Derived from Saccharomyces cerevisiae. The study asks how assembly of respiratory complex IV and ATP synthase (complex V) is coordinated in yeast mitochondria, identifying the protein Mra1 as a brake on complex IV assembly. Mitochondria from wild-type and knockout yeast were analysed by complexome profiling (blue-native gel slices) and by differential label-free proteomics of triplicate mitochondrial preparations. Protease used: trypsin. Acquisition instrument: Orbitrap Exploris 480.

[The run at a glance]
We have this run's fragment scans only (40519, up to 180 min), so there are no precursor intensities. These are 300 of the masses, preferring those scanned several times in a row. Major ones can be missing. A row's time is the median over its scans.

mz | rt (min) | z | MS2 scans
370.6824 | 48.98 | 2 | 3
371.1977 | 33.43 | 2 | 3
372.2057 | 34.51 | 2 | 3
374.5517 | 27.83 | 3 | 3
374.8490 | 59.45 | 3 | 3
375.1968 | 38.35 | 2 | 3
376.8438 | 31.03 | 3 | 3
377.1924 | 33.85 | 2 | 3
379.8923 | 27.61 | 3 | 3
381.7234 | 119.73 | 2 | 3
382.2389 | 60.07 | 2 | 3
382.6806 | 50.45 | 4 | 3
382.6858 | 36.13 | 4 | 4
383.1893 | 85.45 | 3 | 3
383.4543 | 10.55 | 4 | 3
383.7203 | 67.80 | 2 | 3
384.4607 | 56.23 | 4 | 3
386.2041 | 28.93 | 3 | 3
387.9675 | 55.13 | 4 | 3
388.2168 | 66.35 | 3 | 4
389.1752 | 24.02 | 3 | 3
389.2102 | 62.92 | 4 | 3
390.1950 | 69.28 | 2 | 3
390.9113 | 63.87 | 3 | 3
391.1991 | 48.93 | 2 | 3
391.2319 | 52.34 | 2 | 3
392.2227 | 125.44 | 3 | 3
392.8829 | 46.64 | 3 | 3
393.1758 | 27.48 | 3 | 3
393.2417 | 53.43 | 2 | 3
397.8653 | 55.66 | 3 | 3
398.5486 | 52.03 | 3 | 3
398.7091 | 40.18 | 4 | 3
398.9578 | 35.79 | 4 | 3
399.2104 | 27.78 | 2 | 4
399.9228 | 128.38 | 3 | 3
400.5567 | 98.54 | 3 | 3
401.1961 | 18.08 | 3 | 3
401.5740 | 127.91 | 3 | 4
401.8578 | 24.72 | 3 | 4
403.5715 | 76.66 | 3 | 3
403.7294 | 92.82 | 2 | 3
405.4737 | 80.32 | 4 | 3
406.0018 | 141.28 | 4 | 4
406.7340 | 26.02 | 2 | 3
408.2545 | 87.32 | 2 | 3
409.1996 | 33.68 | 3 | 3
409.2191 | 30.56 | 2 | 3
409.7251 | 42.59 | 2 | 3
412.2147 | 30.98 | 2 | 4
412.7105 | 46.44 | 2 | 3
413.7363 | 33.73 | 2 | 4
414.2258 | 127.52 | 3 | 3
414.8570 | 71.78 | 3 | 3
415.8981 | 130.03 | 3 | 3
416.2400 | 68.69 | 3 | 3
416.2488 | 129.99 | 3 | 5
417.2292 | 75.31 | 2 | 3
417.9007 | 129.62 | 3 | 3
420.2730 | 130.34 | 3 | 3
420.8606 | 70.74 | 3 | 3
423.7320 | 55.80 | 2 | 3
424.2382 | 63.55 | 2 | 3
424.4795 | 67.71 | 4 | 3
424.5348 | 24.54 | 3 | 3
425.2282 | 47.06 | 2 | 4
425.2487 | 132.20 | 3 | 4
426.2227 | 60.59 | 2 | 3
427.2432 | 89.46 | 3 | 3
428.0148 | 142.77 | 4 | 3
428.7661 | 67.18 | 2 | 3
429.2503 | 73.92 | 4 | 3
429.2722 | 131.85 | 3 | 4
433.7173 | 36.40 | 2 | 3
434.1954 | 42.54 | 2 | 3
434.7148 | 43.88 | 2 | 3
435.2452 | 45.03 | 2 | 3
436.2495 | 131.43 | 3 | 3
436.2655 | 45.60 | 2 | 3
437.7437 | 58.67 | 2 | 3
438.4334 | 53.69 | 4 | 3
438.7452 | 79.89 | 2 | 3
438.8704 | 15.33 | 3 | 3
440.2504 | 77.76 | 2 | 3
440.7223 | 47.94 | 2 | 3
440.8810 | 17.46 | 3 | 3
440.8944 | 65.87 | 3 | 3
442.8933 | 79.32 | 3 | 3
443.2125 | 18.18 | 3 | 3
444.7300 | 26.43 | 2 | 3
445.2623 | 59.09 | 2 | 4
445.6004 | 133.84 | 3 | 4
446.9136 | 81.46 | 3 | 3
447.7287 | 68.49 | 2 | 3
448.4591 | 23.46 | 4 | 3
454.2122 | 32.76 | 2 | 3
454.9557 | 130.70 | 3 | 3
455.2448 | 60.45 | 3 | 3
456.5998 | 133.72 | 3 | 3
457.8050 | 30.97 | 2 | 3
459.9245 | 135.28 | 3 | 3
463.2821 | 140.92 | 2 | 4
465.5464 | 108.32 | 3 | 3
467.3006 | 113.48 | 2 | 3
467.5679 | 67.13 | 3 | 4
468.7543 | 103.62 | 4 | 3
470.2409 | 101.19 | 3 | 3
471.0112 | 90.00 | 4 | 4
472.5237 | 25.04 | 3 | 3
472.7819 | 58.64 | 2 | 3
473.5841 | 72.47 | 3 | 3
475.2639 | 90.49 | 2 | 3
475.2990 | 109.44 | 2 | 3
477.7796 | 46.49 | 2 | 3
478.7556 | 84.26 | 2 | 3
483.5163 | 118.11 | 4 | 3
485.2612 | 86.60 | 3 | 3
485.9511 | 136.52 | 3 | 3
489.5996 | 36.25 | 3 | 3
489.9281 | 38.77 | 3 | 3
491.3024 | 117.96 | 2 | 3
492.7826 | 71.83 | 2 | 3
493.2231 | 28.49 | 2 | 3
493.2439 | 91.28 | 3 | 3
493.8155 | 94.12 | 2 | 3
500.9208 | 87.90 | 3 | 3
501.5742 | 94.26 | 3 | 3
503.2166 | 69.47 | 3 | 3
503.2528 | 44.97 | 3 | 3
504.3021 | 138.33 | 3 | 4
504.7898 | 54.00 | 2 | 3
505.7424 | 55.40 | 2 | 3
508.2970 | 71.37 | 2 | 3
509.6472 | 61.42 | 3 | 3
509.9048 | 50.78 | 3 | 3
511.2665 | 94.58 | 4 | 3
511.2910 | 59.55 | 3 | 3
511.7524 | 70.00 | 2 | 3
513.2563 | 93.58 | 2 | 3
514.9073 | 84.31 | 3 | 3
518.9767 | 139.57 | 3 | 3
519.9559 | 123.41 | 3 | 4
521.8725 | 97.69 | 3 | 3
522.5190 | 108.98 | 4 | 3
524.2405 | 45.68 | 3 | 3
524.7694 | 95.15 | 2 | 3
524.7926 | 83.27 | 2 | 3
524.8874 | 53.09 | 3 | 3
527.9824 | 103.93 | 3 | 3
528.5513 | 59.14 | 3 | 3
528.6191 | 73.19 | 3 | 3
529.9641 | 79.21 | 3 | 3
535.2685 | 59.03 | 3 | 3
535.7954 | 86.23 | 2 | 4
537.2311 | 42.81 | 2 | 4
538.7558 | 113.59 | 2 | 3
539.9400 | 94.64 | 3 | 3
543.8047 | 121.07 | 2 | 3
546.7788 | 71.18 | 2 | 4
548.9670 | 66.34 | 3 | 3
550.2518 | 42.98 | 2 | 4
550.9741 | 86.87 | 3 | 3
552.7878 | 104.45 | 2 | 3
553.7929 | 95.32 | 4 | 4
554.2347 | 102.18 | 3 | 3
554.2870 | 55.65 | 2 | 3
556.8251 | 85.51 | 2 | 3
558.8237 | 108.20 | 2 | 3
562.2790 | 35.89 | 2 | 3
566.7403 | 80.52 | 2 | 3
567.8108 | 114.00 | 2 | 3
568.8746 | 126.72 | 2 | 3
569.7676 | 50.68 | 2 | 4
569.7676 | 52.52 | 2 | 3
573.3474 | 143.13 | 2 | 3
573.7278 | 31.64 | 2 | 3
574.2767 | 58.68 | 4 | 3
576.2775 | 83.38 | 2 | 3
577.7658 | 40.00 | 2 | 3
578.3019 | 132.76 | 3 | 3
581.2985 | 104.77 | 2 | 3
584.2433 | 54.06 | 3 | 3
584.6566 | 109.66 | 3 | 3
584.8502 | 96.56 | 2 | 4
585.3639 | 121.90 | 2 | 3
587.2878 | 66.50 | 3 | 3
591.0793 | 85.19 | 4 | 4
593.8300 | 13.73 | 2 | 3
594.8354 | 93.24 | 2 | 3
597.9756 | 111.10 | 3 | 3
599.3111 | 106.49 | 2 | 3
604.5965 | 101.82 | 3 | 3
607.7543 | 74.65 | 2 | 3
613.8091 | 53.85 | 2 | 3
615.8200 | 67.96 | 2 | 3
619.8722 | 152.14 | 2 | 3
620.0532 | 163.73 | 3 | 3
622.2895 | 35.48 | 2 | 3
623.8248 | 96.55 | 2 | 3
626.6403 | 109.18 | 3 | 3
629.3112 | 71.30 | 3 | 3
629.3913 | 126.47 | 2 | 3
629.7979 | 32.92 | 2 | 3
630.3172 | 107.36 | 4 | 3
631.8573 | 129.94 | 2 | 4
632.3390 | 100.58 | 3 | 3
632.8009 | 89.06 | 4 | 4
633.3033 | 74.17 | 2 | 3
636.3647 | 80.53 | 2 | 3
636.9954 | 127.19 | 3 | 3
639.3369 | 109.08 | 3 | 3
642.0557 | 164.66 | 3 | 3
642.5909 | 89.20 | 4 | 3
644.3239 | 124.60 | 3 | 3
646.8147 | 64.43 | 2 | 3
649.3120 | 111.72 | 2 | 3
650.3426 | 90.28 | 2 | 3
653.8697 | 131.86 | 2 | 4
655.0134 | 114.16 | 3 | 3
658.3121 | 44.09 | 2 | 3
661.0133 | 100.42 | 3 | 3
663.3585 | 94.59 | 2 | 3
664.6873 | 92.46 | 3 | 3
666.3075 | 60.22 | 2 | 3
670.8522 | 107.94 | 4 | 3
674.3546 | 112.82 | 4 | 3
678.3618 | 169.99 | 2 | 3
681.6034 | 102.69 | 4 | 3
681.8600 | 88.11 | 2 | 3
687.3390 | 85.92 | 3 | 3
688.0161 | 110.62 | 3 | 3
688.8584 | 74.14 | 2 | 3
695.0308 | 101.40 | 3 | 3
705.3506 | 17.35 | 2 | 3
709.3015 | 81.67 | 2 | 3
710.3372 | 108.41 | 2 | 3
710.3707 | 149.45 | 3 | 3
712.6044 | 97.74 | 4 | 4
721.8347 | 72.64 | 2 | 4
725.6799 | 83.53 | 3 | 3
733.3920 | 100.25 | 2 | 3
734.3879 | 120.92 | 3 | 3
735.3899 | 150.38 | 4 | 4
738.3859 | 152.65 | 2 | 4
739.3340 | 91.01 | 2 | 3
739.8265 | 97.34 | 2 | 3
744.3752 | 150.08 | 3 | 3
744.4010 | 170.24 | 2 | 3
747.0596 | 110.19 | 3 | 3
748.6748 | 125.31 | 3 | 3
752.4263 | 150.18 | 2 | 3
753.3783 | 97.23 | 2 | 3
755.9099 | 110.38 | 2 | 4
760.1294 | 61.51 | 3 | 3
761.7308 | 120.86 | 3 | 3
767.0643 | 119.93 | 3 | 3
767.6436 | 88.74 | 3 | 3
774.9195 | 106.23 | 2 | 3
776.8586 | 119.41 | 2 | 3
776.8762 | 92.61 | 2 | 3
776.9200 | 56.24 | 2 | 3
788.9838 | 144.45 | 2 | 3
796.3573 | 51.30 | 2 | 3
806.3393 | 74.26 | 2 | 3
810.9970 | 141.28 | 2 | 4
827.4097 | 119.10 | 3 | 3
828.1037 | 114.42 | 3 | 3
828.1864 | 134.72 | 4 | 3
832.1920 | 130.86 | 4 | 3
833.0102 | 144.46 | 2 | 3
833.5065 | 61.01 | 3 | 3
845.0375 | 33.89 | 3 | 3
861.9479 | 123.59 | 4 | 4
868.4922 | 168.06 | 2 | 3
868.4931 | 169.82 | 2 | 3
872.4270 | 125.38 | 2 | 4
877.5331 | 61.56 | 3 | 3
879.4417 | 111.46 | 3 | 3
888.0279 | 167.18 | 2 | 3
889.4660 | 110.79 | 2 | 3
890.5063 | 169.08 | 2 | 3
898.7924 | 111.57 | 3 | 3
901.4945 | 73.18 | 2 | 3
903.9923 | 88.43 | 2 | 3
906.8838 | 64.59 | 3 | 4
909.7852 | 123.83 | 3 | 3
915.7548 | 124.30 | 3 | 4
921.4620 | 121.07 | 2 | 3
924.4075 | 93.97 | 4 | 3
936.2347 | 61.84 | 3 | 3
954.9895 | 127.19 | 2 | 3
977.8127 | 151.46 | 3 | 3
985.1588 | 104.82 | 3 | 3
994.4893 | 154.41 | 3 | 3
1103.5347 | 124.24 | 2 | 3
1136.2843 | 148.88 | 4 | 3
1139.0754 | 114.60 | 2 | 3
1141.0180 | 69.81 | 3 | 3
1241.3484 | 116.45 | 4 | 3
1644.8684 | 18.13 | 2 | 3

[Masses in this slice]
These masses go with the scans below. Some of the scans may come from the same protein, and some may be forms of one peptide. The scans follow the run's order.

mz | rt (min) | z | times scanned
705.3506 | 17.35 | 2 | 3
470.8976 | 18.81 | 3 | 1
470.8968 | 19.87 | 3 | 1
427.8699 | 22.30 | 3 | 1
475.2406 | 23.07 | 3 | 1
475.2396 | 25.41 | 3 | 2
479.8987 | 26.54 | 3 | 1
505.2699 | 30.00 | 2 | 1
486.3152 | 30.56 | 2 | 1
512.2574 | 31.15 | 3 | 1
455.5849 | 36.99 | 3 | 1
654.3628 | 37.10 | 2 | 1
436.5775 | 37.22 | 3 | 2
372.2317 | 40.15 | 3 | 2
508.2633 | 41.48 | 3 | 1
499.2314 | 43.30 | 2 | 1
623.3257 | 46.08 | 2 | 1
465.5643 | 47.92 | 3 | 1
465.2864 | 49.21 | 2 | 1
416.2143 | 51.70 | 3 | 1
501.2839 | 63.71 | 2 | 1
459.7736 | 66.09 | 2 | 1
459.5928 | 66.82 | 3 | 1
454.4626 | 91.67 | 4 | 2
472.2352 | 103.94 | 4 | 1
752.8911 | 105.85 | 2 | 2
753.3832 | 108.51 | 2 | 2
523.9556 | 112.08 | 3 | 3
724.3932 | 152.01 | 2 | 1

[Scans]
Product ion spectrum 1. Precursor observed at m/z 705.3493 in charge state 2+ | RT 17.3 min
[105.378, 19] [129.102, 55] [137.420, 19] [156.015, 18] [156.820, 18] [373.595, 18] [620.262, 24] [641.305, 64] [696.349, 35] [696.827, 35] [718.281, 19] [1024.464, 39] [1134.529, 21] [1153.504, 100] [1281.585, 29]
Fragment ions: [(1024.464, "y(8)"), (1153.504, "y(9)"), (1281.585, "y(10)"), (641.305, "y(10)++"), (1134.529, "b(9)"), (129.102, "y(1)-H2O"), (696.349, "parent-H2O++"), (696.827, "parent-NH3++")]
Match: KKEEQAQYEEK (good, 90%)

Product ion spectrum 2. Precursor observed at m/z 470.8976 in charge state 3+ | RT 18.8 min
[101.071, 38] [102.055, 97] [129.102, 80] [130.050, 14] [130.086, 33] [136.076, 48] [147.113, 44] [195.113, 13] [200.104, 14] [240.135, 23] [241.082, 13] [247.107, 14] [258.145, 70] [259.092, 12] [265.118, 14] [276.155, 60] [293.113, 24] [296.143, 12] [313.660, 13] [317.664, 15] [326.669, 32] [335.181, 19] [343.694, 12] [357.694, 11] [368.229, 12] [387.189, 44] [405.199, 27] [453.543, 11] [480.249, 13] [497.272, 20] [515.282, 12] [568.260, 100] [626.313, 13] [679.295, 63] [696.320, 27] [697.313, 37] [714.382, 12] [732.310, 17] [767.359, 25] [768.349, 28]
Fragment ions: [(147.113, "y(1)"), (276.155, "y(2)"), (405.199, "y(3)"), (568.260, "y(4)"), (696.320, "y(5)"), (767.359, "y(6)"), (129.102, "b(2)++"), (515.282, "b(4)"), (258.145, "b(4)++"), (714.382, "b(6)"), (357.694, "b(6)++"), (130.086, "y(1)-NH3"), (387.189, "y(3)-H2O"), (679.295, "y(5)-NH3"), (368.229, "b(3)-H2O"), (497.272, "b(4)-H2O"), (626.313, "b(5)-NH3"), (313.660, "b(5)-NH3++"), (200.104, "QA internal"), (241.082, "EE-H2O internal"), (259.092, "EE internal"), (265.118, "YE-CO internal"), (293.113, "YE internal"), (101.071, "immonium Q"), (102.055, "immonium E"), (136.076, "immonium Y")]
Match: KKEEQAQYEEK isolated at M+1 (tentative, 60%) / KKEEQAQ(deam)YEEK (speculative, 25%)
The 1 Da shift has two readings: isotope or deamidation.

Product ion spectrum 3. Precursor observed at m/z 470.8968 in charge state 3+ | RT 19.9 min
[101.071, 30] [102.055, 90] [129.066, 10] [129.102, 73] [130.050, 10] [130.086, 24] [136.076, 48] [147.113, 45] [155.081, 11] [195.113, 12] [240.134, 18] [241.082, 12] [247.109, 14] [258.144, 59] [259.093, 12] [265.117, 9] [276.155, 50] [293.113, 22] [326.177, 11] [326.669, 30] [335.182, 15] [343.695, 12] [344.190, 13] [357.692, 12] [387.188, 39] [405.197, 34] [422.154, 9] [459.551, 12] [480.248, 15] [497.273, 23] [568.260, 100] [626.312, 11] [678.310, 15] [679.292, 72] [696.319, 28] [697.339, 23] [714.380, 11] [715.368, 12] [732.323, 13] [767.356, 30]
Fragment ions: [(147.113, "y(1)"), (276.155, "y(2)"), (405.197, "y(3)"), (568.260, "y(4)"), (696.319, "y(5)"), (767.356, "y(6)"), (129.102, "b(2)++"), (258.144, "b(4)++"), (130.086, "y(1)-NH3"), (387.188, "y(3)-H2O"), (678.310, "y(5)-H2O"), (679.292, "y(5)-NH3"), (497.273, "b(4)-H2O"), (626.312, "b(5)-H2O"), (241.082, "EE-H2O internal"), (259.093, "EE internal"), (265.117, "YE-CO internal"), (293.113, "YE internal"), (422.154, "YEE internal"), (101.071, "immonium Q"), (102.055, "immonium E"), (136.076, "immonium Y")]
Match: KKEEQ(deam)AQYEEK (tentative, 45%) / KKEEQAQYEEK isolated at M+1 (speculative, 30%)
The 1 Da shift has two readings: isotope or deamidation.

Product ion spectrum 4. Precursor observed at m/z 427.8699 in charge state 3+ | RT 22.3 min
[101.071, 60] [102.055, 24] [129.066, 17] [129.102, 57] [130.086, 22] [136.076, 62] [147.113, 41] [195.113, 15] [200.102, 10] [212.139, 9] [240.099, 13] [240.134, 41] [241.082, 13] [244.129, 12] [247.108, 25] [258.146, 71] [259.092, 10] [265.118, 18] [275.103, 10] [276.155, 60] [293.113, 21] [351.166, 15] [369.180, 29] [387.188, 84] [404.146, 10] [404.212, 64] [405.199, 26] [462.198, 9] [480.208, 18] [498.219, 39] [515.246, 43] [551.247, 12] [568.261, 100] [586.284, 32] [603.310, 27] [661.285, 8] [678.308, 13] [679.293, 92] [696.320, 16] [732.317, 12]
Fragment ions: [(147.113, "y(1)"), (276.155, "y(2)"), (405.199, "y(3)"), (568.261, "y(4)"), (696.320, "y(5)"), (258.146, "b(2)"), (387.188, "b(3)"), (515.246, "b(4)"), (586.284, "b(5)"), (129.102, "y(1)-H2O"), (130.086, "y(1)-NH3"), (678.308, "y(5)-H2O"), (679.293, "y(5)-NH3"), (240.134, "b(2)-H2O"), (369.180, "b(3)-H2O"), (498.219, "b(4)-NH3"), (200.102, "QA internal"), (241.082, "EE-H2O internal"), (259.092, "EE internal"), (265.118, "YE-CO internal"), (275.103, "YE-H2O internal"), (293.113, "YE internal"), (101.071, "immonium Q"), (102.055, "immonium E"), (136.076, "immonium Y")]
Match: KEEQAQYEEK (firm, 99%)

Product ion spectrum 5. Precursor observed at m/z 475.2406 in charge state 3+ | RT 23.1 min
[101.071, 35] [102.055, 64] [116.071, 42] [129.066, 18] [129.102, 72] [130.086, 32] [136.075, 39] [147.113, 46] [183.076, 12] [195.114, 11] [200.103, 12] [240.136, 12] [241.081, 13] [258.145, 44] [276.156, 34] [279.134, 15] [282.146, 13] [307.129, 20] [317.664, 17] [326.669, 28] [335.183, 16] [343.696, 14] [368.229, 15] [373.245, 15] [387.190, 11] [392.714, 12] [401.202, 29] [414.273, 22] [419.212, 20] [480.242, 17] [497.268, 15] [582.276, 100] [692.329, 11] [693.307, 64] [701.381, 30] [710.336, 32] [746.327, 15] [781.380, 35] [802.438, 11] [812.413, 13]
Fragment ions: [(147.113, "y(1)"), (276.156, "y(2)"), (419.212, "y(3)"), (582.276, "y(4)"), (710.336, "y(5)"), (129.102, "b(2)++"), (258.145, "b(4)++"), (130.086, "y(1)-NH3"), (401.202, "y(3)-H2O"), (692.329, "y(5)-H2O"), (693.307, "y(5)-NH3"), (368.229, "b(3)-H2O"), (497.268, "b(4)-H2O"), (200.103, "QA internal"), (279.134, "YE(me)-CO internal"), (307.129, "YE(me) internal"), (387.190, "KEE internal"), (101.071, "immonium Q"), (102.055, "immonium E"), (136.075, "immonium Y")]
Match: KKEEQAQYE(me)EK (good, 85%)

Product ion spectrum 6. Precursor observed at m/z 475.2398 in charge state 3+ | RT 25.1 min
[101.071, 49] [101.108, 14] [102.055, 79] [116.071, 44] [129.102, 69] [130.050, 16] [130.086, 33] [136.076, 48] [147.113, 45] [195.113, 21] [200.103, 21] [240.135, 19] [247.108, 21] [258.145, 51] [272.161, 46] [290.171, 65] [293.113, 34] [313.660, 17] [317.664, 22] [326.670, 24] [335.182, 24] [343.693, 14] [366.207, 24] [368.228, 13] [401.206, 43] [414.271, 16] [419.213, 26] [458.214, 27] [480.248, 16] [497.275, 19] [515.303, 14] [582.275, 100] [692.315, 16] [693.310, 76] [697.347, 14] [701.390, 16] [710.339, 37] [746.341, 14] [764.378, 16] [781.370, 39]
The same precursor as scan 5, but 2 min later. A modification may sit on another residue here, which would move the fragments between the two sites. Shared peaks include that scan's b(2)++, b(4)++, y(1), y(3), y(4) and y(5).
Fragment ions: [(147.113, "y(1)"), (290.171, "y(2)"), (419.213, "y(3)"), (582.275, "y(4)"), (710.339, "y(5)"), (781.370, "y(6)"), (129.102, "b(2)++"), (258.145, "b(4)++"), (130.086, "y(1)-NH3"), (272.161, "y(2)-H2O"), (401.206, "y(3)-H2O"), (692.315, "y(5)-H2O"), (693.310, "y(5)-NH3"), (368.228, "b(3)-H2O"), (497.275, "b(4)-H2O"), (313.660, "b(5)-NH3++"), (697.347, "b(6)-NH3"), (101.108, "a(1)"), (200.103, "QA internal"), (293.113, "YE internal"), (101.071, "immonium Q"), (102.055, "immonium E"), (136.076, "immonium Y")]
Match: KKEEQAQYEE(me)K (good, 90%)

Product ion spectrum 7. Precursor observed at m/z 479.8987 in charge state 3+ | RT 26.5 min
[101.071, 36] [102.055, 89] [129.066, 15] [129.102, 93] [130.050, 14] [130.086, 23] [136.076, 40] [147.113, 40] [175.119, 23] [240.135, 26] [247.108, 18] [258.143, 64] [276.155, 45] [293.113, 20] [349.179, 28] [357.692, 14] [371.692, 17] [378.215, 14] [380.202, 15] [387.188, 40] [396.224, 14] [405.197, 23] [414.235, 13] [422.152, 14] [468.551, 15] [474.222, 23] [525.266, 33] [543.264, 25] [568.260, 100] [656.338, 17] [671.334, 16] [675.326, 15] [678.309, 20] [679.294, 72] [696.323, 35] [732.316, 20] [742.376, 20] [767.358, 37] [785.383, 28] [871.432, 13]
Relative to scan 4, this peptide measures about 156.09 Da heavier. The peaks in common include that scan's y(1), y(2), y(3), y(4) and y(5). Shifted by that mass: scan 4's b(2) to 414.235 (b(3) here), b(4) to 671.334 (b(5) here), b(5) to 742.376 (b(6) here).
Fragment ions: [(147.113, "y(1)"), (276.155, "y(2)"), (405.197, "y(3)"), (568.260, "y(4)"), (696.323, "y(5)"), (767.358, "y(6)"), (414.235, "b(3)"), (671.334, "b(5)"), (742.376, "b(6)"), (371.692, "b(6)++"), (130.086, "y(1)-NH3"), (258.143, "y(2)-H2O"), (387.188, "y(3)-H2O"), (678.309, "y(5)-H2O"), (679.294, "y(5)-NH3"), (396.224, "b(3)-H2O"), (525.266, "b(4)-H2O"), (129.102, "a(1)"), (474.222, "parent-NH3+++"), (293.113, "YE internal"), (101.071, "immonium Q"), (102.055, "immonium E"), (136.076, "immonium Y")]
Match: K(fo)KEEQAQYEEK (fair, 65%) / (fo)-KKEEQAQYEEK (speculative, 15%) / KK(fo)EEQAQYEEK (speculative, 10%)
These differ only in where the modification sits.

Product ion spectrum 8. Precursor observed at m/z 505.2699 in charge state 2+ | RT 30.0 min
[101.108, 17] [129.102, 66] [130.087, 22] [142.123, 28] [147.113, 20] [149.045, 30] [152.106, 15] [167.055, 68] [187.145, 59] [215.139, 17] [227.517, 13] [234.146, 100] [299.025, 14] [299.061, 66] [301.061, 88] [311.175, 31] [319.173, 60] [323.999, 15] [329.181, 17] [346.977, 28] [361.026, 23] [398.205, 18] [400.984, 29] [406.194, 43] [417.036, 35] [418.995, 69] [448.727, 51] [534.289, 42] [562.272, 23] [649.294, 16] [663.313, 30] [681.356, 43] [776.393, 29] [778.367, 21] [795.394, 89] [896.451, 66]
Fragment ions: [(147.113, "y(1)"), (234.146, "y(2)"), (406.194, "y(4)"), (534.289, "y(5)"), (681.356, "y(6)"), (795.394, "y(7)"), (398.205, "y(7)++"), (896.451, "y(8)"), (448.727, "y(8)++"), (215.139, "b(2)"), (329.181, "b(3)"), (776.393, "b(7)"), (129.102, "y(1)-H2O"), (130.087, "y(1)-NH3"), (778.367, "y(7)-NH3"), (311.175, "b(3)-H2O"), (187.145, "a(2)"), (101.108, "immonium K")]
Match: LTNFKGDSK (firm, 99%)

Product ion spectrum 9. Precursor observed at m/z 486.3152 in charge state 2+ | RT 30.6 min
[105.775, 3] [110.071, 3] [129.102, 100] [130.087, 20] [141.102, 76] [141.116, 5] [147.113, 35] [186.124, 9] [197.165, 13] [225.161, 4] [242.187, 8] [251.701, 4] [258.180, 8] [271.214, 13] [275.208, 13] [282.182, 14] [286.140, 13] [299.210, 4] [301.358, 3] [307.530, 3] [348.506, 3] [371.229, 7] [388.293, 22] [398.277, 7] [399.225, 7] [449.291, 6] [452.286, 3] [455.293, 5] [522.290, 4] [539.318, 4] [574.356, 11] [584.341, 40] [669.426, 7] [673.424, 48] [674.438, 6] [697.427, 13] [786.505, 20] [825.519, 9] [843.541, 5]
Fragment ions: [(147.113, "y(1)"), (275.208, "y(2)"), (388.293, "y(3)"), (673.424, "y(6)"), (299.210, "b(3)"), (584.341, "b(6)"), (697.427, "b(7)"), (825.519, "b(8)"), (129.102, "y(1)-H2O"), (130.087, "y(1)-NH3"), (258.180, "y(2)-NH3"), (282.182, "b(3)-NH3"), (452.286, "b(5)-NH3"), (271.214, "a(3)"), (669.426, "a(7)"), (242.187, "KL internal"), (286.140, "LGD internal"), (398.277, "VKLG internal"), (399.225, "LGDL internal")]
Match: AVKLGDLKK (fair, 65%)

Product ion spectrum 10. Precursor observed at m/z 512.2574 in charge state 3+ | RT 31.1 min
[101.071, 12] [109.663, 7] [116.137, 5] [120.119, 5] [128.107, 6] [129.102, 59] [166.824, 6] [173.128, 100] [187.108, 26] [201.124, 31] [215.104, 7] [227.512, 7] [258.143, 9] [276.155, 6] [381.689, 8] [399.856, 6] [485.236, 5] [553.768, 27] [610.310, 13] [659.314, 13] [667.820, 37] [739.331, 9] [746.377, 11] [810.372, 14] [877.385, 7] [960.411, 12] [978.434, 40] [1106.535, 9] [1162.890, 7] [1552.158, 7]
Fragment ions: [(276.155, "y(2)"), (381.689, "y(6)++"), (877.385, "y(7)"), (978.434, "y(8)"), (1106.535, "y(9)"), (553.768, "y(9)++"), (610.310, "y(10)++"), (667.820, "y(11)++"), (201.124, "b(2)"), (129.102, "y(1)-H2O"), (258.143, "y(2)-H2O"), (960.411, "y(8)-H2O"), (659.314, "y(11)-NH3++"), (173.128, "a(2)"), (187.108, "VD-CO internal"), (215.104, "VD internal")]
Match: TVDIKTDNKDEEK (firm, 99%)

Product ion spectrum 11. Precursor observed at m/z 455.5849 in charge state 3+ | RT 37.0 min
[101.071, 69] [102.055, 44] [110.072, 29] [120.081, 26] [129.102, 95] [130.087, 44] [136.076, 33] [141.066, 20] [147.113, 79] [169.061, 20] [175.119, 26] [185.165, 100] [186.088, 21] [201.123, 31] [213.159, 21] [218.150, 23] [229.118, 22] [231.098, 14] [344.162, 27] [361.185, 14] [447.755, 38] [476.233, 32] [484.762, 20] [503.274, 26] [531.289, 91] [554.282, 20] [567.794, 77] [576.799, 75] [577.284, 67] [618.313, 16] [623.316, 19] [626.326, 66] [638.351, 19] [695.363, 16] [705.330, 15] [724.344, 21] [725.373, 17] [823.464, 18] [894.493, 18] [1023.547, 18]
Fragment ions: [(147.113, "y(1)"), (218.150, "y(2)"), (638.351, "y(5)"), (823.464, "y(6)"), (894.493, "y(7)"), (447.755, "y(7)++"), (1023.547, "y(8)"), (576.799, "y(9)++"), (626.326, "y(10)++"), (213.159, "b(2)"), (129.102, "y(1)-H2O"), (130.087, "y(1)-NH3"), (201.123, "y(2)-NH3"), (503.274, "y(8)-H2O++"), (567.794, "y(9)-H2O++"), (185.165, "a(2)"), (229.118, "VE internal"), (102.055, "immonium E"), (136.076, "immonium Y")]
Match: LVEEAK(cam)KEYAK (tentative, 55%) / LVEEAKK(cam)EYAK (speculative, 15%)
These differ only in where the modification sits.

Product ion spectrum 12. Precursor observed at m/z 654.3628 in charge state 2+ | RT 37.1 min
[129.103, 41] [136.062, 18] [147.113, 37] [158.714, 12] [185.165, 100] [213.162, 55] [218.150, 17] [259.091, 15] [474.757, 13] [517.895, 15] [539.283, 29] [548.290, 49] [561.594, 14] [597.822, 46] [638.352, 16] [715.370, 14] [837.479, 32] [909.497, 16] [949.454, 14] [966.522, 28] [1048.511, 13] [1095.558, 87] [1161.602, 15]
Fragment ions: [(147.113, "y(1)"), (218.150, "y(2)"), (638.352, "y(5)"), (837.479, "y(7)"), (966.522, "y(8)"), (1095.558, "y(9)"), (548.290, "y(9)++"), (597.822, "y(10)++"), (213.162, "b(2)"), (1161.602, "b(10)"), (129.103, "y(1)-H2O"), (474.757, "y(8)-H2O++"), (539.283, "y(9)-H2O++"), (909.497, "b(8)-H2O"), (185.165, "a(2)"), (259.091, "EE internal")]
Match: LVEEAKKEYAK (firm, 99%)

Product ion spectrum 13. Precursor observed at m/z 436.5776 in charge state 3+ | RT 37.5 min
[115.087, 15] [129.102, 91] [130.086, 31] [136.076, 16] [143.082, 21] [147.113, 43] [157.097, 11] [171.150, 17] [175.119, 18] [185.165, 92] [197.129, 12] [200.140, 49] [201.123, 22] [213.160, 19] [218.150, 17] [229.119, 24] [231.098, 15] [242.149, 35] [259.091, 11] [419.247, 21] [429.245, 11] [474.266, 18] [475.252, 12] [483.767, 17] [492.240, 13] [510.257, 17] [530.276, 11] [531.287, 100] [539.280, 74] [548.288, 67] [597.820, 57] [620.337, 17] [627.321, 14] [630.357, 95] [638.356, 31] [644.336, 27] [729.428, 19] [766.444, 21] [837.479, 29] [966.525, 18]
The same neutral mass as scan 12, at another charge and at about the same time. Recurring here: scan 12's b(2), y(1), y(2), y(5), y(7), y(8), y(9)++ and y(10)++.
Fragment ions: [(147.113, "y(1)"), (218.150, "y(2)"), (510.257, "y(4)"), (638.356, "y(5)"), (766.444, "y(6)"), (837.479, "y(7)"), (419.247, "y(7)++"), (966.525, "y(8)"), (483.767, "y(8)++"), (548.288, "y(9)++"), (597.820, "y(10)++"), (213.160, "b(2)"), (129.102, "y(1)-H2O"), (130.086, "y(1)-NH3"), (200.140, "y(2)-H2O"), (201.123, "y(2)-NH3"), (620.337, "y(5)-H2O"), (475.252, "y(8)-NH3++"), (539.280, "y(9)-H2O++"), (185.165, "a(2)"), (229.119, "VE internal"), (231.098, "EE-CO internal"), (259.091, "EE internal"), (136.076, "immonium Y")]
Match: LVEEAKKEYAK (firm, 99%)

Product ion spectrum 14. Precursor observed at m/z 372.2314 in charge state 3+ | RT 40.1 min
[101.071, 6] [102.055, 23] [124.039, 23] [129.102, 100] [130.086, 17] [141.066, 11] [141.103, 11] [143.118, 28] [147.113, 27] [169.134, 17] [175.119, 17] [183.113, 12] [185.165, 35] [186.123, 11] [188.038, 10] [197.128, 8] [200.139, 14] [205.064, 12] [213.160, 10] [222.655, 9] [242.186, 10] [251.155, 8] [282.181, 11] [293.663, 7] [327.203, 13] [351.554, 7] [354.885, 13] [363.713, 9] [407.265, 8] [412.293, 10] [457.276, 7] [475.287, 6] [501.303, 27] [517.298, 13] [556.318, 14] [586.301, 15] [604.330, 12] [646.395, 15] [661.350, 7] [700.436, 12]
Fragment ions: [(147.113, "y(1)"), (475.287, "y(4)"), (604.330, "y(5)"), (501.303, "y(8)++"), (412.293, "b(3)"), (129.102, "y(1)-H2O"), (130.086, "y(1)-NH3"), (457.276, "y(4)-H2O"), (293.663, "y(5)-H2O++"), (282.181, "b(2)-NH3"), (141.103, "b(2)-H2O++"), (102.055, "immonium E")]
Match: LK(cam)LVEEAKK (fair, 65%)

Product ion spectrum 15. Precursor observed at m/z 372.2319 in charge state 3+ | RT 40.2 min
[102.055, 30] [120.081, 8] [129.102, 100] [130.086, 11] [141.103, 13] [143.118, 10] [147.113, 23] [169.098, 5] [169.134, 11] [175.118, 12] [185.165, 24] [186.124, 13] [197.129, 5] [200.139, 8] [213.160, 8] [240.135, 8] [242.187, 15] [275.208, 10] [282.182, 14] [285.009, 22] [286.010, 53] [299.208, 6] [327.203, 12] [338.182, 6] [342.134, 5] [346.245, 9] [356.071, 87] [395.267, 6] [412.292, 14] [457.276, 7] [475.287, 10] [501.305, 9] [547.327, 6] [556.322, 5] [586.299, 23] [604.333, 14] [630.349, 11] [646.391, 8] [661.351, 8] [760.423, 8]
Fragment ions: [(147.113, "y(1)"), (275.208, "y(2)"), (346.245, "y(3)"), (475.287, "y(4)"), (604.333, "y(5)"), (501.305, "y(8)++"), (299.208, "b(2)"), (412.292, "b(3)"), (129.102, "y(1)-H2O"), (130.086, "y(1)-NH3"), (457.276, "y(4)-H2O"), (282.182, "b(2)-NH3"), (141.103, "b(2)-H2O++"), (395.267, "b(3)-NH3"), (102.055, "immonium E")]
Match: LK(cam)LVEEAKK (fair, 70%)

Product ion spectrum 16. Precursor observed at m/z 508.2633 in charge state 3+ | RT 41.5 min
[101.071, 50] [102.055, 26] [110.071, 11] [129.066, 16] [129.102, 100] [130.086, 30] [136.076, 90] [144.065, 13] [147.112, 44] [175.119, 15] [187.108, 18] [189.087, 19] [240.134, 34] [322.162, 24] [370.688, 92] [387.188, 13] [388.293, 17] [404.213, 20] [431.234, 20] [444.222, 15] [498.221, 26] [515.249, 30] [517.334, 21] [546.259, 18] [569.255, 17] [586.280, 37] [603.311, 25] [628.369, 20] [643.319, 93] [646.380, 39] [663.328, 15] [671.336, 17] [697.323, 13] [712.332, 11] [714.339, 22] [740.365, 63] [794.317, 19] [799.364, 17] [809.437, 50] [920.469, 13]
Compared with scan 4, the neutral mass is about 241.18 Da heavier. Recurring here: scan 4's b(3), b(4), b(5) and y(1). Shifted by that mass: that scan's y(2) to 517.334 (y(4) here), y(3) to 646.380 (y(5) here), y(4) to 809.437 (y(6) here).
Fragment ions: [(147.112, "y(1)"), (388.293, "y(3)"), (517.334, "y(4)"), (646.380, "y(5)"), (809.437, "y(6)"), (387.188, "b(3)"), (515.249, "b(4)"), (586.280, "b(5)"), (714.339, "b(6)"), (129.102, "y(1)-H2O"), (130.086, "y(1)-NH3"), (628.369, "y(5)-H2O"), (920.469, "y(7)-NH3"), (240.134, "b(2)-H2O"), (498.221, "b(4)-NH3"), (569.255, "b(5)-NH3"), (697.323, "b(6)-NH3"), (101.071, "immonium Q"), (102.055, "immonium E"), (136.076, "immonium Y")]
Match: KEEQAQYEEKLK (firm, 99%)

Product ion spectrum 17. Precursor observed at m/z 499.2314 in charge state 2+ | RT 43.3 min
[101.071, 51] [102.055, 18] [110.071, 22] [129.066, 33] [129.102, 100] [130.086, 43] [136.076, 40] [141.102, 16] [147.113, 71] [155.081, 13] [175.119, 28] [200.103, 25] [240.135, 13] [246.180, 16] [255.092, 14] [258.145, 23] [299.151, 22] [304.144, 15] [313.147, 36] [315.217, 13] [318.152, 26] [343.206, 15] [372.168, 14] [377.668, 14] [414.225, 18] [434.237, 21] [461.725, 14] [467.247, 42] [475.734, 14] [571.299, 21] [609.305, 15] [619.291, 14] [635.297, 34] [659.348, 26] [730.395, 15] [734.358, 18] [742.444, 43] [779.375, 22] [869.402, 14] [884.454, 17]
Fragment ions: [(147.113, "y(1)"), (635.297, "y(5)"), (318.152, "y(5)++"), (869.402, "y(7)"), (129.066, "b(2)"), (200.103, "b(3)"), (129.102, "y(1)-H2O"), (130.086, "y(1)-NH3"), (434.237, "y(4)-CH4SO"), (571.299, "y(5)-CH4SO"), (734.358, "y(6)-CH4SO"), (101.071, "a(2)"), (372.168, "AYH internal"), (110.071, "immonium H"), (136.076, "immonium Y")]
Match: GAAYHFM(ox)GK (good, 95%)

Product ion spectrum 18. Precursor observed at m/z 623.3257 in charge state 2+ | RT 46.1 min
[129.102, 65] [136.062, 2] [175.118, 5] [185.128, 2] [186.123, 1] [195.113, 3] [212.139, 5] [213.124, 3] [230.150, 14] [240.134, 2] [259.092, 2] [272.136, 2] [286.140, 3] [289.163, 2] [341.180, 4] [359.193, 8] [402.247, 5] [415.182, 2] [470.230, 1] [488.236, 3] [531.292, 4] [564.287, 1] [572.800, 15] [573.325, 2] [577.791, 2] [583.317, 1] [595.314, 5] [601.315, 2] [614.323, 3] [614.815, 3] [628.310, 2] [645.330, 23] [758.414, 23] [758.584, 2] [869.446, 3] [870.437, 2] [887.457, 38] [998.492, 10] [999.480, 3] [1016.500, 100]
Fragment ions: [(175.118, "y(1)"), (289.163, "y(2)"), (402.247, "y(3)"), (531.292, "y(4)"), (645.330, "y(5)"), (758.414, "y(6)"), (887.457, "y(7)"), (1016.500, "y(8)"), (572.800, "y(9)++"), (230.150, "b(2)"), (359.193, "b(3)"), (488.236, "b(4)"), (601.315, "b(5)"), (272.136, "y(2)-NH3"), (628.310, "y(5)-NH3"), (869.446, "y(7)-H2O"), (870.437, "y(7)-NH3"), (998.492, "y(8)-H2O"), (999.480, "y(8)-NH3"), (564.287, "y(9)-NH3++"), (212.139, "b(2)-H2O"), (213.124, "b(2)-NH3"), (341.180, "b(3)-H2O"), (470.230, "b(4)-H2O"), (573.325, "a(5)"), (614.323, "parent-H2O++"), (614.815, "parent-NH3++"), (259.092, "EE internal")]
Match: TKEEINELNR (firm, 99%)

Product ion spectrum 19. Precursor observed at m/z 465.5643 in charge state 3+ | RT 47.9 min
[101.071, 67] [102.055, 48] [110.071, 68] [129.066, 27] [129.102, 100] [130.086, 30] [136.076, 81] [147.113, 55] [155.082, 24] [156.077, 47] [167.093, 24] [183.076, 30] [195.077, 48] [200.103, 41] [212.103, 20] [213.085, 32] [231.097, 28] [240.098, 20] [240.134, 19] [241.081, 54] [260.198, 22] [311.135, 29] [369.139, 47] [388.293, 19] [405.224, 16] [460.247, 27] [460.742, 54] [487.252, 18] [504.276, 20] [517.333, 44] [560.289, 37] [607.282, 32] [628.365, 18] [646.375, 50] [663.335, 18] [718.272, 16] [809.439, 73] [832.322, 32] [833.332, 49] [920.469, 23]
Against scan 16, this peptide measures about 128.10 Da lighter. Recurring here: that scan's y(1), y(3), y(4), y(5) and y(6).
Fragment ions: [(147.113, "y(1)"), (260.198, "y(2)"), (388.293, "y(3)"), (517.333, "y(4)"), (646.375, "y(5)"), (809.439, "y(6)"), (405.224, "y(6)++"), (129.102, "y(1)-H2O"), (130.086, "y(1)-NH3"), (628.365, "y(5)-H2O"), (920.469, "y(7)-NH3"), (460.247, "y(7)-H2O++"), (460.742, "y(7)-NH3++"), (560.289, "y(9)-NH3++"), (241.081, "b(2)-H2O"), (369.139, "b(3)-H2O"), (102.055, "a(1)"), (231.097, "a(2)"), (200.103, "QA internal"), (101.071, "immonium Q"), (136.076, "immonium Y")]
Match: EEQAQYEEKLK (firm, 99%)

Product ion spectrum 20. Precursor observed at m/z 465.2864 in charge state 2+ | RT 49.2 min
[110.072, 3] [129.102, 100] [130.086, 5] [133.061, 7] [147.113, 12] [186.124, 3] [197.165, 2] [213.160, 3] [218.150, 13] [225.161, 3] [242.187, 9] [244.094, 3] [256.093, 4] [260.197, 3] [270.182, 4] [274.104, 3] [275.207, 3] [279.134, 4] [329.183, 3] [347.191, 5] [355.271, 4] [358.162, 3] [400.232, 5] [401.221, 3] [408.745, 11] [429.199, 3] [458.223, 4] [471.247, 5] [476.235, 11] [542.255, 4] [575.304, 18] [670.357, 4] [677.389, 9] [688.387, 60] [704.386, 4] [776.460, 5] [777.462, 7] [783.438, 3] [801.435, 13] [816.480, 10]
Fragment ions: [(147.113, "y(1)"), (218.150, "y(2)"), (347.191, "y(3)"), (476.235, "y(4)"), (575.304, "y(5)"), (688.387, "y(6)"), (816.480, "y(7)"), (408.745, "y(7)++"), (242.187, "b(2)"), (355.271, "b(3)"), (129.102, "y(1)-H2O"), (130.086, "y(1)-NH3"), (329.183, "y(3)-H2O"), (458.223, "y(4)-H2O"), (400.232, "y(7)-NH3++"), (225.161, "b(2)-NH3"), (213.160, "LV internal"), (358.162, "VEE internal"), (429.199, "VEEA internal"), (471.247, "LVEE internal")]
Match: LKLVEEAK (firm, 99%)

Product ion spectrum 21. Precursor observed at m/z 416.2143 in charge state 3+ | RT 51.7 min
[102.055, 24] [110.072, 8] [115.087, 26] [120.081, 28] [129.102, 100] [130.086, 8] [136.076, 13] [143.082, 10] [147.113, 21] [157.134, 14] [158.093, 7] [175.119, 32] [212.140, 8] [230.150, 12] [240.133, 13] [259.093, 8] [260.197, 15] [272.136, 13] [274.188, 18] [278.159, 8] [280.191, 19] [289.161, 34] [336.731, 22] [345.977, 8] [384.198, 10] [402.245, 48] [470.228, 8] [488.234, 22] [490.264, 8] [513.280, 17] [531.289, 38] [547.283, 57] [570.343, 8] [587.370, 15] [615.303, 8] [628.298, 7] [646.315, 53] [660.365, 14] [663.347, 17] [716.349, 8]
Compared with scan 18, the neutral mass is about 0.98 Da heavier. The peaks in common include scan 18's b(2), b(4), y(1), y(2), y(3) and y(4). Shifted by that mass: scan 18's y(5) to 646.315.
Fragment ions: [(175.119, "y(1)"), (289.161, "y(2)"), (402.245, "y(3)"), (531.289, "y(4)"), (646.315, "y(5)"), (230.150, "b(2)"), (488.234, "b(4)"), (716.349, "b(6)"), (158.093, "y(1)-NH3"), (272.136, "y(2)-NH3"), (513.280, "y(4)-H2O"), (212.140, "b(2)-H2O"), (470.228, "b(4)-H2O"), (102.055, "immonium E")]
Match: TKEEIN(deam)ELNR (firm, 98%)

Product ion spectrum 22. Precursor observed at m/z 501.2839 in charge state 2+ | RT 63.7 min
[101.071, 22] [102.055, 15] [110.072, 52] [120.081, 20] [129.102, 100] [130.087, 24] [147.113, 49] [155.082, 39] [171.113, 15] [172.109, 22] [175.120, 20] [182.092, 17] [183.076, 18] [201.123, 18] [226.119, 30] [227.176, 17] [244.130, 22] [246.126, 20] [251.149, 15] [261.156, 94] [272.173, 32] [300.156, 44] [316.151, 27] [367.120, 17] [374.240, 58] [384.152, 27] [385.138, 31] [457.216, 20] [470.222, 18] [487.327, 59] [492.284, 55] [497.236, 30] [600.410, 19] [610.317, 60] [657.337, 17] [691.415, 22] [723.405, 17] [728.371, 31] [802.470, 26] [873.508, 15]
Fragment ions: [(147.113, "y(1)"), (261.156, "y(2)"), (374.240, "y(3)"), (487.327, "y(4)"), (600.410, "y(5)"), (802.470, "y(7)"), (873.508, "y(8)"), (129.102, "y(1)-H2O"), (130.087, "y(1)-NH3"), (244.130, "y(2)-NH3"), (182.092, "b(2)-H2O"), (183.076, "b(2)-NH3"), (384.152, "b(4)-H2O"), (385.138, "b(4)-NH3"), (497.236, "b(5)-H2O"), (610.317, "b(6)-H2O"), (723.405, "b(7)-H2O"), (101.071, "a(1)"), (172.109, "a(2)"), (492.284, "parent-H2O++"), (227.176, "IL internal"), (316.151, "SDI internal")]
Match: QASDILINK (firm, 99%)

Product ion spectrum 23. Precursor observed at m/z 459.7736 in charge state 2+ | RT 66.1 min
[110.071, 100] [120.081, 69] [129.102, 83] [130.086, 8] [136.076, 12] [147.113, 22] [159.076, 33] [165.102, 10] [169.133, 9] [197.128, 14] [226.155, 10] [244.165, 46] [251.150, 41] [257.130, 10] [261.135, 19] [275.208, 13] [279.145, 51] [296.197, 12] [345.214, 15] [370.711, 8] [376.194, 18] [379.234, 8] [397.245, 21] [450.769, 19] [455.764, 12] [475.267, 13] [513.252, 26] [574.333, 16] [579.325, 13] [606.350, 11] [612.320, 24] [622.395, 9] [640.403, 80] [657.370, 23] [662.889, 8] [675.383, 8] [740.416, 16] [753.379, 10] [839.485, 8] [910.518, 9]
Fragment ions: [(147.113, "y(1)"), (244.165, "y(2)"), (345.214, "y(3)"), (640.403, "y(6)"), (279.145, "b(2)"), (376.194, "b(3)"), (475.267, "b(4)"), (574.333, "b(5)"), (675.383, "b(6)"), (129.102, "y(1)-H2O"), (130.086, "y(1)-NH3"), (226.155, "y(2)-H2O"), (622.395, "y(6)-H2O"), (261.135, "b(2)-H2O"), (657.370, "b(6)-H2O"), (251.150, "a(2)"), (450.769, "parent-H2O++"), (169.133, "PV-CO internal"), (197.128, "PV internal"), (296.197, "PVV internal"), (397.245, "PVVT internal"), (110.071, "immonium H")]
Match: (fo)-LHPVVTPK (good, 85%)

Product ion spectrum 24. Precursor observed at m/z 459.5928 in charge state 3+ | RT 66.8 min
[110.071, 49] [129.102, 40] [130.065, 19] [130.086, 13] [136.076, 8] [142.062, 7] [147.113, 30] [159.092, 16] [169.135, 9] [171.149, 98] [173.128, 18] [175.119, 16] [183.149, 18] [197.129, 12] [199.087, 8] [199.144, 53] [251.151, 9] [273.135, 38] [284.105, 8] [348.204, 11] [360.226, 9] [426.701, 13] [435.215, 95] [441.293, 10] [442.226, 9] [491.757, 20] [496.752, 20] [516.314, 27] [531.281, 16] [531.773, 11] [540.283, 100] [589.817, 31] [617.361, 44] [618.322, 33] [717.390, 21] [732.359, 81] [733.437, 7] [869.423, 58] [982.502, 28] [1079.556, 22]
Fragment ions: [(175.119, "y(1)"), (618.322, "y(5)"), (732.359, "y(6)"), (869.423, "y(7)"), (435.215, "y(7)++"), (982.502, "y(8)"), (491.757, "y(8)++"), (1079.556, "y(9)"), (540.283, "y(9)++"), (589.817, "y(10)++"), (199.144, "b(2)"), (426.701, "y(7)-NH3++"), (531.773, "y(9)-NH3++"), (171.149, "a(2)"), (169.135, "VP-CO internal"), (197.129, "VP internal"), (251.151, "LH internal"), (348.204, "PLH internal"), (110.071, "immonium H")]
Match: VVVPLHNSINER (firm, 99%)

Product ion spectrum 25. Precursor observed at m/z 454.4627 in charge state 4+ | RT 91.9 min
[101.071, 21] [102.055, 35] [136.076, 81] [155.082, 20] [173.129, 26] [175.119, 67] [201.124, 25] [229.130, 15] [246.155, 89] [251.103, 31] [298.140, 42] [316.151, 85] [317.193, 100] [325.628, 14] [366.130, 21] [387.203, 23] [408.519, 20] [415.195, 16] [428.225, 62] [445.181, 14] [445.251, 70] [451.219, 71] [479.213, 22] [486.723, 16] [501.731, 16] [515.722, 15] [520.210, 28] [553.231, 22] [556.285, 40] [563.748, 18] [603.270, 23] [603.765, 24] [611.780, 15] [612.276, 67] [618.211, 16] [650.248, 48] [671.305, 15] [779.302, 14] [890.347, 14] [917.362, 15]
Fragment ions: nothing assigned
Match: unknown

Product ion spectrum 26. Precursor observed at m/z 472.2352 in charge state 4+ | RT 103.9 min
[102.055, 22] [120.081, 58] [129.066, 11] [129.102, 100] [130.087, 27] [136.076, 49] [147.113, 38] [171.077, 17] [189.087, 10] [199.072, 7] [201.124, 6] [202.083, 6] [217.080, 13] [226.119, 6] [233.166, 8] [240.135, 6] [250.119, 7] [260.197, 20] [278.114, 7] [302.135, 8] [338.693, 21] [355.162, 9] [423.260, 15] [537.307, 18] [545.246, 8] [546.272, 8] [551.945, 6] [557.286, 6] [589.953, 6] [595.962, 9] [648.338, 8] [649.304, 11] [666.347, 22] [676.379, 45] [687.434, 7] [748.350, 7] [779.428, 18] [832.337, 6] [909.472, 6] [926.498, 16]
Fragment ions: [(147.113, "y(1)"), (260.197, "y(2)"), (423.260, "y(3)"), (537.307, "y(4)"), (666.347, "y(5)"), (779.428, "y(6)"), (926.498, "y(7)"), (557.286, "y(13)+++"), (217.080, "b(2)"), (832.337, "b(7)"), (129.102, "y(1)-H2O"), (130.087, "y(1)-NH3"), (648.338, "y(5)-H2O"), (909.472, "y(7)-NH3"), (199.072, "b(2)-H2O"), (545.246, "b(9)-H2O++"), (189.087, "a(2)"), (250.119, "NY-CO internal"), (278.114, "NY internal"), (102.055, "immonium E"), (120.081, "immonium F"), (136.076, "immonium Y")]
Match: TDNKDEEKFIENYLK (firm, 99%)

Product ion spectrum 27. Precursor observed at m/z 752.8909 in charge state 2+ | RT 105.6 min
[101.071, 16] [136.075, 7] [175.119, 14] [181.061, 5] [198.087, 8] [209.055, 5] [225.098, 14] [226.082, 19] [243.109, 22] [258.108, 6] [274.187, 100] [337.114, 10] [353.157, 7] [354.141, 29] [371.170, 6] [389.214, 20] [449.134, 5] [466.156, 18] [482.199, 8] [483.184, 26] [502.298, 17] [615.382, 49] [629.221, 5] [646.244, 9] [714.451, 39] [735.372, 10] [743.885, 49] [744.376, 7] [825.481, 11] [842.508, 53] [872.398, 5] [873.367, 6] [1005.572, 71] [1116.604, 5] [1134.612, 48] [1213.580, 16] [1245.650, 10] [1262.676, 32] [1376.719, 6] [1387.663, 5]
Fragment ions: [(175.119, "y(1)"), (274.187, "y(2)"), (389.214, "y(3)"), (502.298, "y(4)"), (615.382, "y(5)"), (714.451, "y(6)"), (842.508, "y(7)"), (1005.572, "y(8)"), (1134.612, "y(9)"), (1262.676, "y(10)"), (1376.719, "y(11)"), (243.109, "b(2)"), (371.170, "b(3)"), (825.481, "y(7)-NH3"), (1116.604, "y(9)-H2O"), (1245.650, "y(10)-NH3"), (225.098, "b(2)-H2O"), (226.082, "b(2)-NH3"), (353.157, "b(3)-H2O"), (354.141, "b(3)-NH3"), (482.199, "b(4)-H2O"), (483.184, "b(4)-NH3"), (646.244, "b(5)-NH3"), (873.367, "b(7)-NH3"), (1213.580, "b(10)-H2O"), (101.071, "a(1)"), (743.885, "parent-H2O++"), (744.376, "parent-NH3++"), (258.108, "QE internal"), (136.075, "immonium Y")]
Match: QNQEYQVLLDVR (firm, 99%)

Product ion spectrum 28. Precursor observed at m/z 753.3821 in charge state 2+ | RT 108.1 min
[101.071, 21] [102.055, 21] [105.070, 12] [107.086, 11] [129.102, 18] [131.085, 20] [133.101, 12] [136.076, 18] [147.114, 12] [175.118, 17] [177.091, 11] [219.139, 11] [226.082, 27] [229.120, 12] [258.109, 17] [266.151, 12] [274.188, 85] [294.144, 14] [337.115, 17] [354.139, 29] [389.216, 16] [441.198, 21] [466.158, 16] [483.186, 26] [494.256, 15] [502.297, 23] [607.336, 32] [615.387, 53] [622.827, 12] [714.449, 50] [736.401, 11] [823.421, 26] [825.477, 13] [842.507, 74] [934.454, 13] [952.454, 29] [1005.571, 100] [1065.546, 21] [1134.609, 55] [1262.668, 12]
Against scan 27, the neutral mass is about 0.98 Da heavier. Recurring here: scan 27's y(3), y(4), y(5), y(6), y(7), y(8), y(9) and y(10).
Fragment ions: [(175.118, "y(1)"), (274.188, "y(2)"), (389.216, "y(3)"), (502.297, "y(4)"), (615.387, "y(5)"), (714.449, "y(6)"), (842.507, "y(7)"), (1005.571, "y(8)"), (1134.609, "y(9)"), (1262.668, "y(10)"), (825.477, "y(7)-NH3"), (622.827, "y(10)-H2O++"), (226.082, "b(2)-H2O"), (354.139, "b(3)-H2O"), (483.186, "b(4)-H2O"), (102.055, "a(1)"), (229.120, "LD internal"), (258.109, "QE internal"), (101.071, "immonium Q"), (136.076, "immonium Y")]
Match: Q(deam)NQEYQVLLDVR (good, 85%) / QN(deam)QEYQVLLDVR (speculative, 10%)
These differ only in where the modification sits.

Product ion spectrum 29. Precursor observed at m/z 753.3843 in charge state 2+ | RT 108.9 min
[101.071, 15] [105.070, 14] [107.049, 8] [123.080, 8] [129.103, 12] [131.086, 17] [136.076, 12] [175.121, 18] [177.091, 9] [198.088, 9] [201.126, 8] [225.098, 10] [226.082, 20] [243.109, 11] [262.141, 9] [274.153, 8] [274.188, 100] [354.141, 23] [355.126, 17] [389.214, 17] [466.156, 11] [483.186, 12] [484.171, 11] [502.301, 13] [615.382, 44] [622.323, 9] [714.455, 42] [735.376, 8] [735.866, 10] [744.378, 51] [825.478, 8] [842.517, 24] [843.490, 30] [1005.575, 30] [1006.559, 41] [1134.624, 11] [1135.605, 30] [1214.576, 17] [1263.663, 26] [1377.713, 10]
The same precursor as scan 28. A modification may sit on another residue here, which would move the fragments between the two sites. The peaks in common include scan 28's y(2), y(3), y(4), y(5), y(6), y(7), y(8) and y(9).
Fragment ions: [(175.121, "y(1)"), (274.188, "y(2)"), (389.214, "y(3)"), (502.301, "y(4)"), (615.382, "y(5)"), (714.455, "y(6)"), (842.517, "y(7)"), (1005.575, "y(8)"), (1134.624, "y(9)"), (1263.663, "y(10)"), (1377.713, "y(11)"), (243.109, "b(2)"), (825.478, "y(7)-NH3"), (225.098, "b(2)-H2O"), (226.082, "b(2)-NH3"), (354.141, "b(3)-H2O"), (355.126, "b(3)-NH3"), (483.186, "b(4)-H2O"), (484.171, "b(4)-NH3"), (1214.576, "b(10)-H2O"), (101.071, "a(1)"), (744.378, "parent-H2O++"), (136.076, "immonium Y")]
Match: QNQ(deam)EYQVLLDVR (firm, 98%)

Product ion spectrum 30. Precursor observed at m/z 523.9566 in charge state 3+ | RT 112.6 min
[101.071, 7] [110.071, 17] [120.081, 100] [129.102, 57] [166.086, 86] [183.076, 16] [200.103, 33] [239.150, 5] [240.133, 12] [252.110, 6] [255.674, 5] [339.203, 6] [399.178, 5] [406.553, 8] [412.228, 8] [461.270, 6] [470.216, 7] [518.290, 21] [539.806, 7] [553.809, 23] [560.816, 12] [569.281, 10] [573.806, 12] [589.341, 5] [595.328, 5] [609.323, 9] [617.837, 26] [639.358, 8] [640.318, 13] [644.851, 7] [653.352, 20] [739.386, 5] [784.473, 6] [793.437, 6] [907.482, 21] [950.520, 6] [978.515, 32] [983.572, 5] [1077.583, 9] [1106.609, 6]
Fragment ions: nothing assigned
Match: no peptide assigned

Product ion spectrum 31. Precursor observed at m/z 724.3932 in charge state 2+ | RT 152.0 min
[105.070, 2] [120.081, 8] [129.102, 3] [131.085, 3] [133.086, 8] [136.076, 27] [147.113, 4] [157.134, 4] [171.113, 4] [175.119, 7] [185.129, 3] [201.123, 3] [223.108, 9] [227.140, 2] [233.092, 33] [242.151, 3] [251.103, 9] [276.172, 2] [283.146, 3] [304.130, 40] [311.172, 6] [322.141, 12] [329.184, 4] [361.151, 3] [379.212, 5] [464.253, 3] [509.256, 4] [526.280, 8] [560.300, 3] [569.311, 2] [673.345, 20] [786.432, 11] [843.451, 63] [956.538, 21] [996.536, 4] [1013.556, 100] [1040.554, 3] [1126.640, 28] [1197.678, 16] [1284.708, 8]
Fragment ions: [(175.119, "y(1)"), (379.212, "y(3)"), (526.280, "y(4)"), (673.345, "y(5)"), (786.432, "y(6)"), (843.451, "y(7)"), (956.538, "y(8)"), (1013.556, "y(9)"), (1126.640, "y(10)"), (1197.678, "y(11)"), (1284.708, "y(12)"), (251.103, "b(2)"), (322.141, "b(3)"), (509.256, "y(4)-NH3"), (996.536, "y(9)-NH3"), (233.092, "b(2)-H2O"), (304.130, "b(3)-H2O"), (223.108, "a(2)"), (157.134, "AL-CO internal"), (171.113, "LG internal"), (185.129, "AL internal"), (242.151, "ALG internal"), (329.184, "SALG internal"), (120.081, "immonium F"), (136.076, "immonium Y")]
Match: YSALGLGLFFGFR (firm, 99%)

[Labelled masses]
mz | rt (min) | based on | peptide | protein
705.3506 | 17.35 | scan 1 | KKEEQAQYEEK | TIM11
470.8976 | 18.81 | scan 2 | KKEEQAQYEEK isolated at M+1 (uncertain) | TIM11
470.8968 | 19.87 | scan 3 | KKEEQ(deam)AQYEEK (only a guess) | TIM11, if the peptide is right
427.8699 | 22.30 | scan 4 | KEEQAQYEEK | TIM11
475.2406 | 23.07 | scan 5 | KKEEQAQYE(me)EK | TIM11
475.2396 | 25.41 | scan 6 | KKEEQAQYEE(me)K | TIM11
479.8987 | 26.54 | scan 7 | K(fo)KEEQAQYEEK (site uncertain) | TIM11
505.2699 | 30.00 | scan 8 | LTNFKGDSK | CYT2
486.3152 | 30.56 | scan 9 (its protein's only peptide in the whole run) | AVKLGDLKK (uncertain) | RPN3, if the peptide is right (rests on one peptide)
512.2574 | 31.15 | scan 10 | TVDIKTDNKDEEK | ATP19
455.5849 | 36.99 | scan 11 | LVEEAK(cam)KEYAK (uncertain) | TIM11, if the peptide is right
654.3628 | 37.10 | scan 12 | LVEEAKKEYAK | TIM11
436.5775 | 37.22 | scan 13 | LVEEAKKEYAK | TIM11
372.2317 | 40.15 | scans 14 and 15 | LK(cam)LVEEAKK (uncertain) | TIM11, if the peptide is right
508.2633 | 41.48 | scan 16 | KEEQAQYEEKLK | TIM11
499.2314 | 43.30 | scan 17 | GAAYHFM(ox)GK | ATP19
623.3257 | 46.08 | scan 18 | TKEEINELNR | -
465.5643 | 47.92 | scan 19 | EEQAQYEEKLK | TIM11
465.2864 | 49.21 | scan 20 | LKLVEEAK | TIM11
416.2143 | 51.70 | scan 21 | TKEEIN(deam)ELNR | -
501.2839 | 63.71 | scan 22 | QASDILINK | HEM1
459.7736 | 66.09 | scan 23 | (fo)-LHPVVTPK | TIM11
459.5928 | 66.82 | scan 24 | VVVPLHNSINER | CYT2
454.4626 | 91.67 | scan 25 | unknown | -
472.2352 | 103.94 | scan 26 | TDNKDEEKFIENYLK | ATP19
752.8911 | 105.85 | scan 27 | QNQEYQVLLDVR | -
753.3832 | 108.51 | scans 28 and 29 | QNQ(deam)EYQVLLDVR | -
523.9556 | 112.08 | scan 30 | unknown | -
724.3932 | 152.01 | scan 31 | YSALGLGLFFGFR | TIM11

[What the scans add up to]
- Scans 1, 2, 4, 5, 6, 7, 12, 13, 16, 19, 20, 23 and 31: 8 peptides of ATP synthase subunit e, mitochondrial (TIM11, P81449). These scans cover residues 9-21 and 32-63 of its 96 residues. Scans 3, 11, 14 and 15 may belong here too.
- Scans 8 and 24: 2 peptides of Holocytochrome-c1 synthase (CYT2, Q00873). These scans cover residues 104-115 and 137-145 of its 224 residues.
- Scans 10, 17 and 26: 3 peptides of ATP synthase subunit K, mitochondrial (ATP19, P81451). These scans cover residues 2-10 and 41-60 of its 68 residues.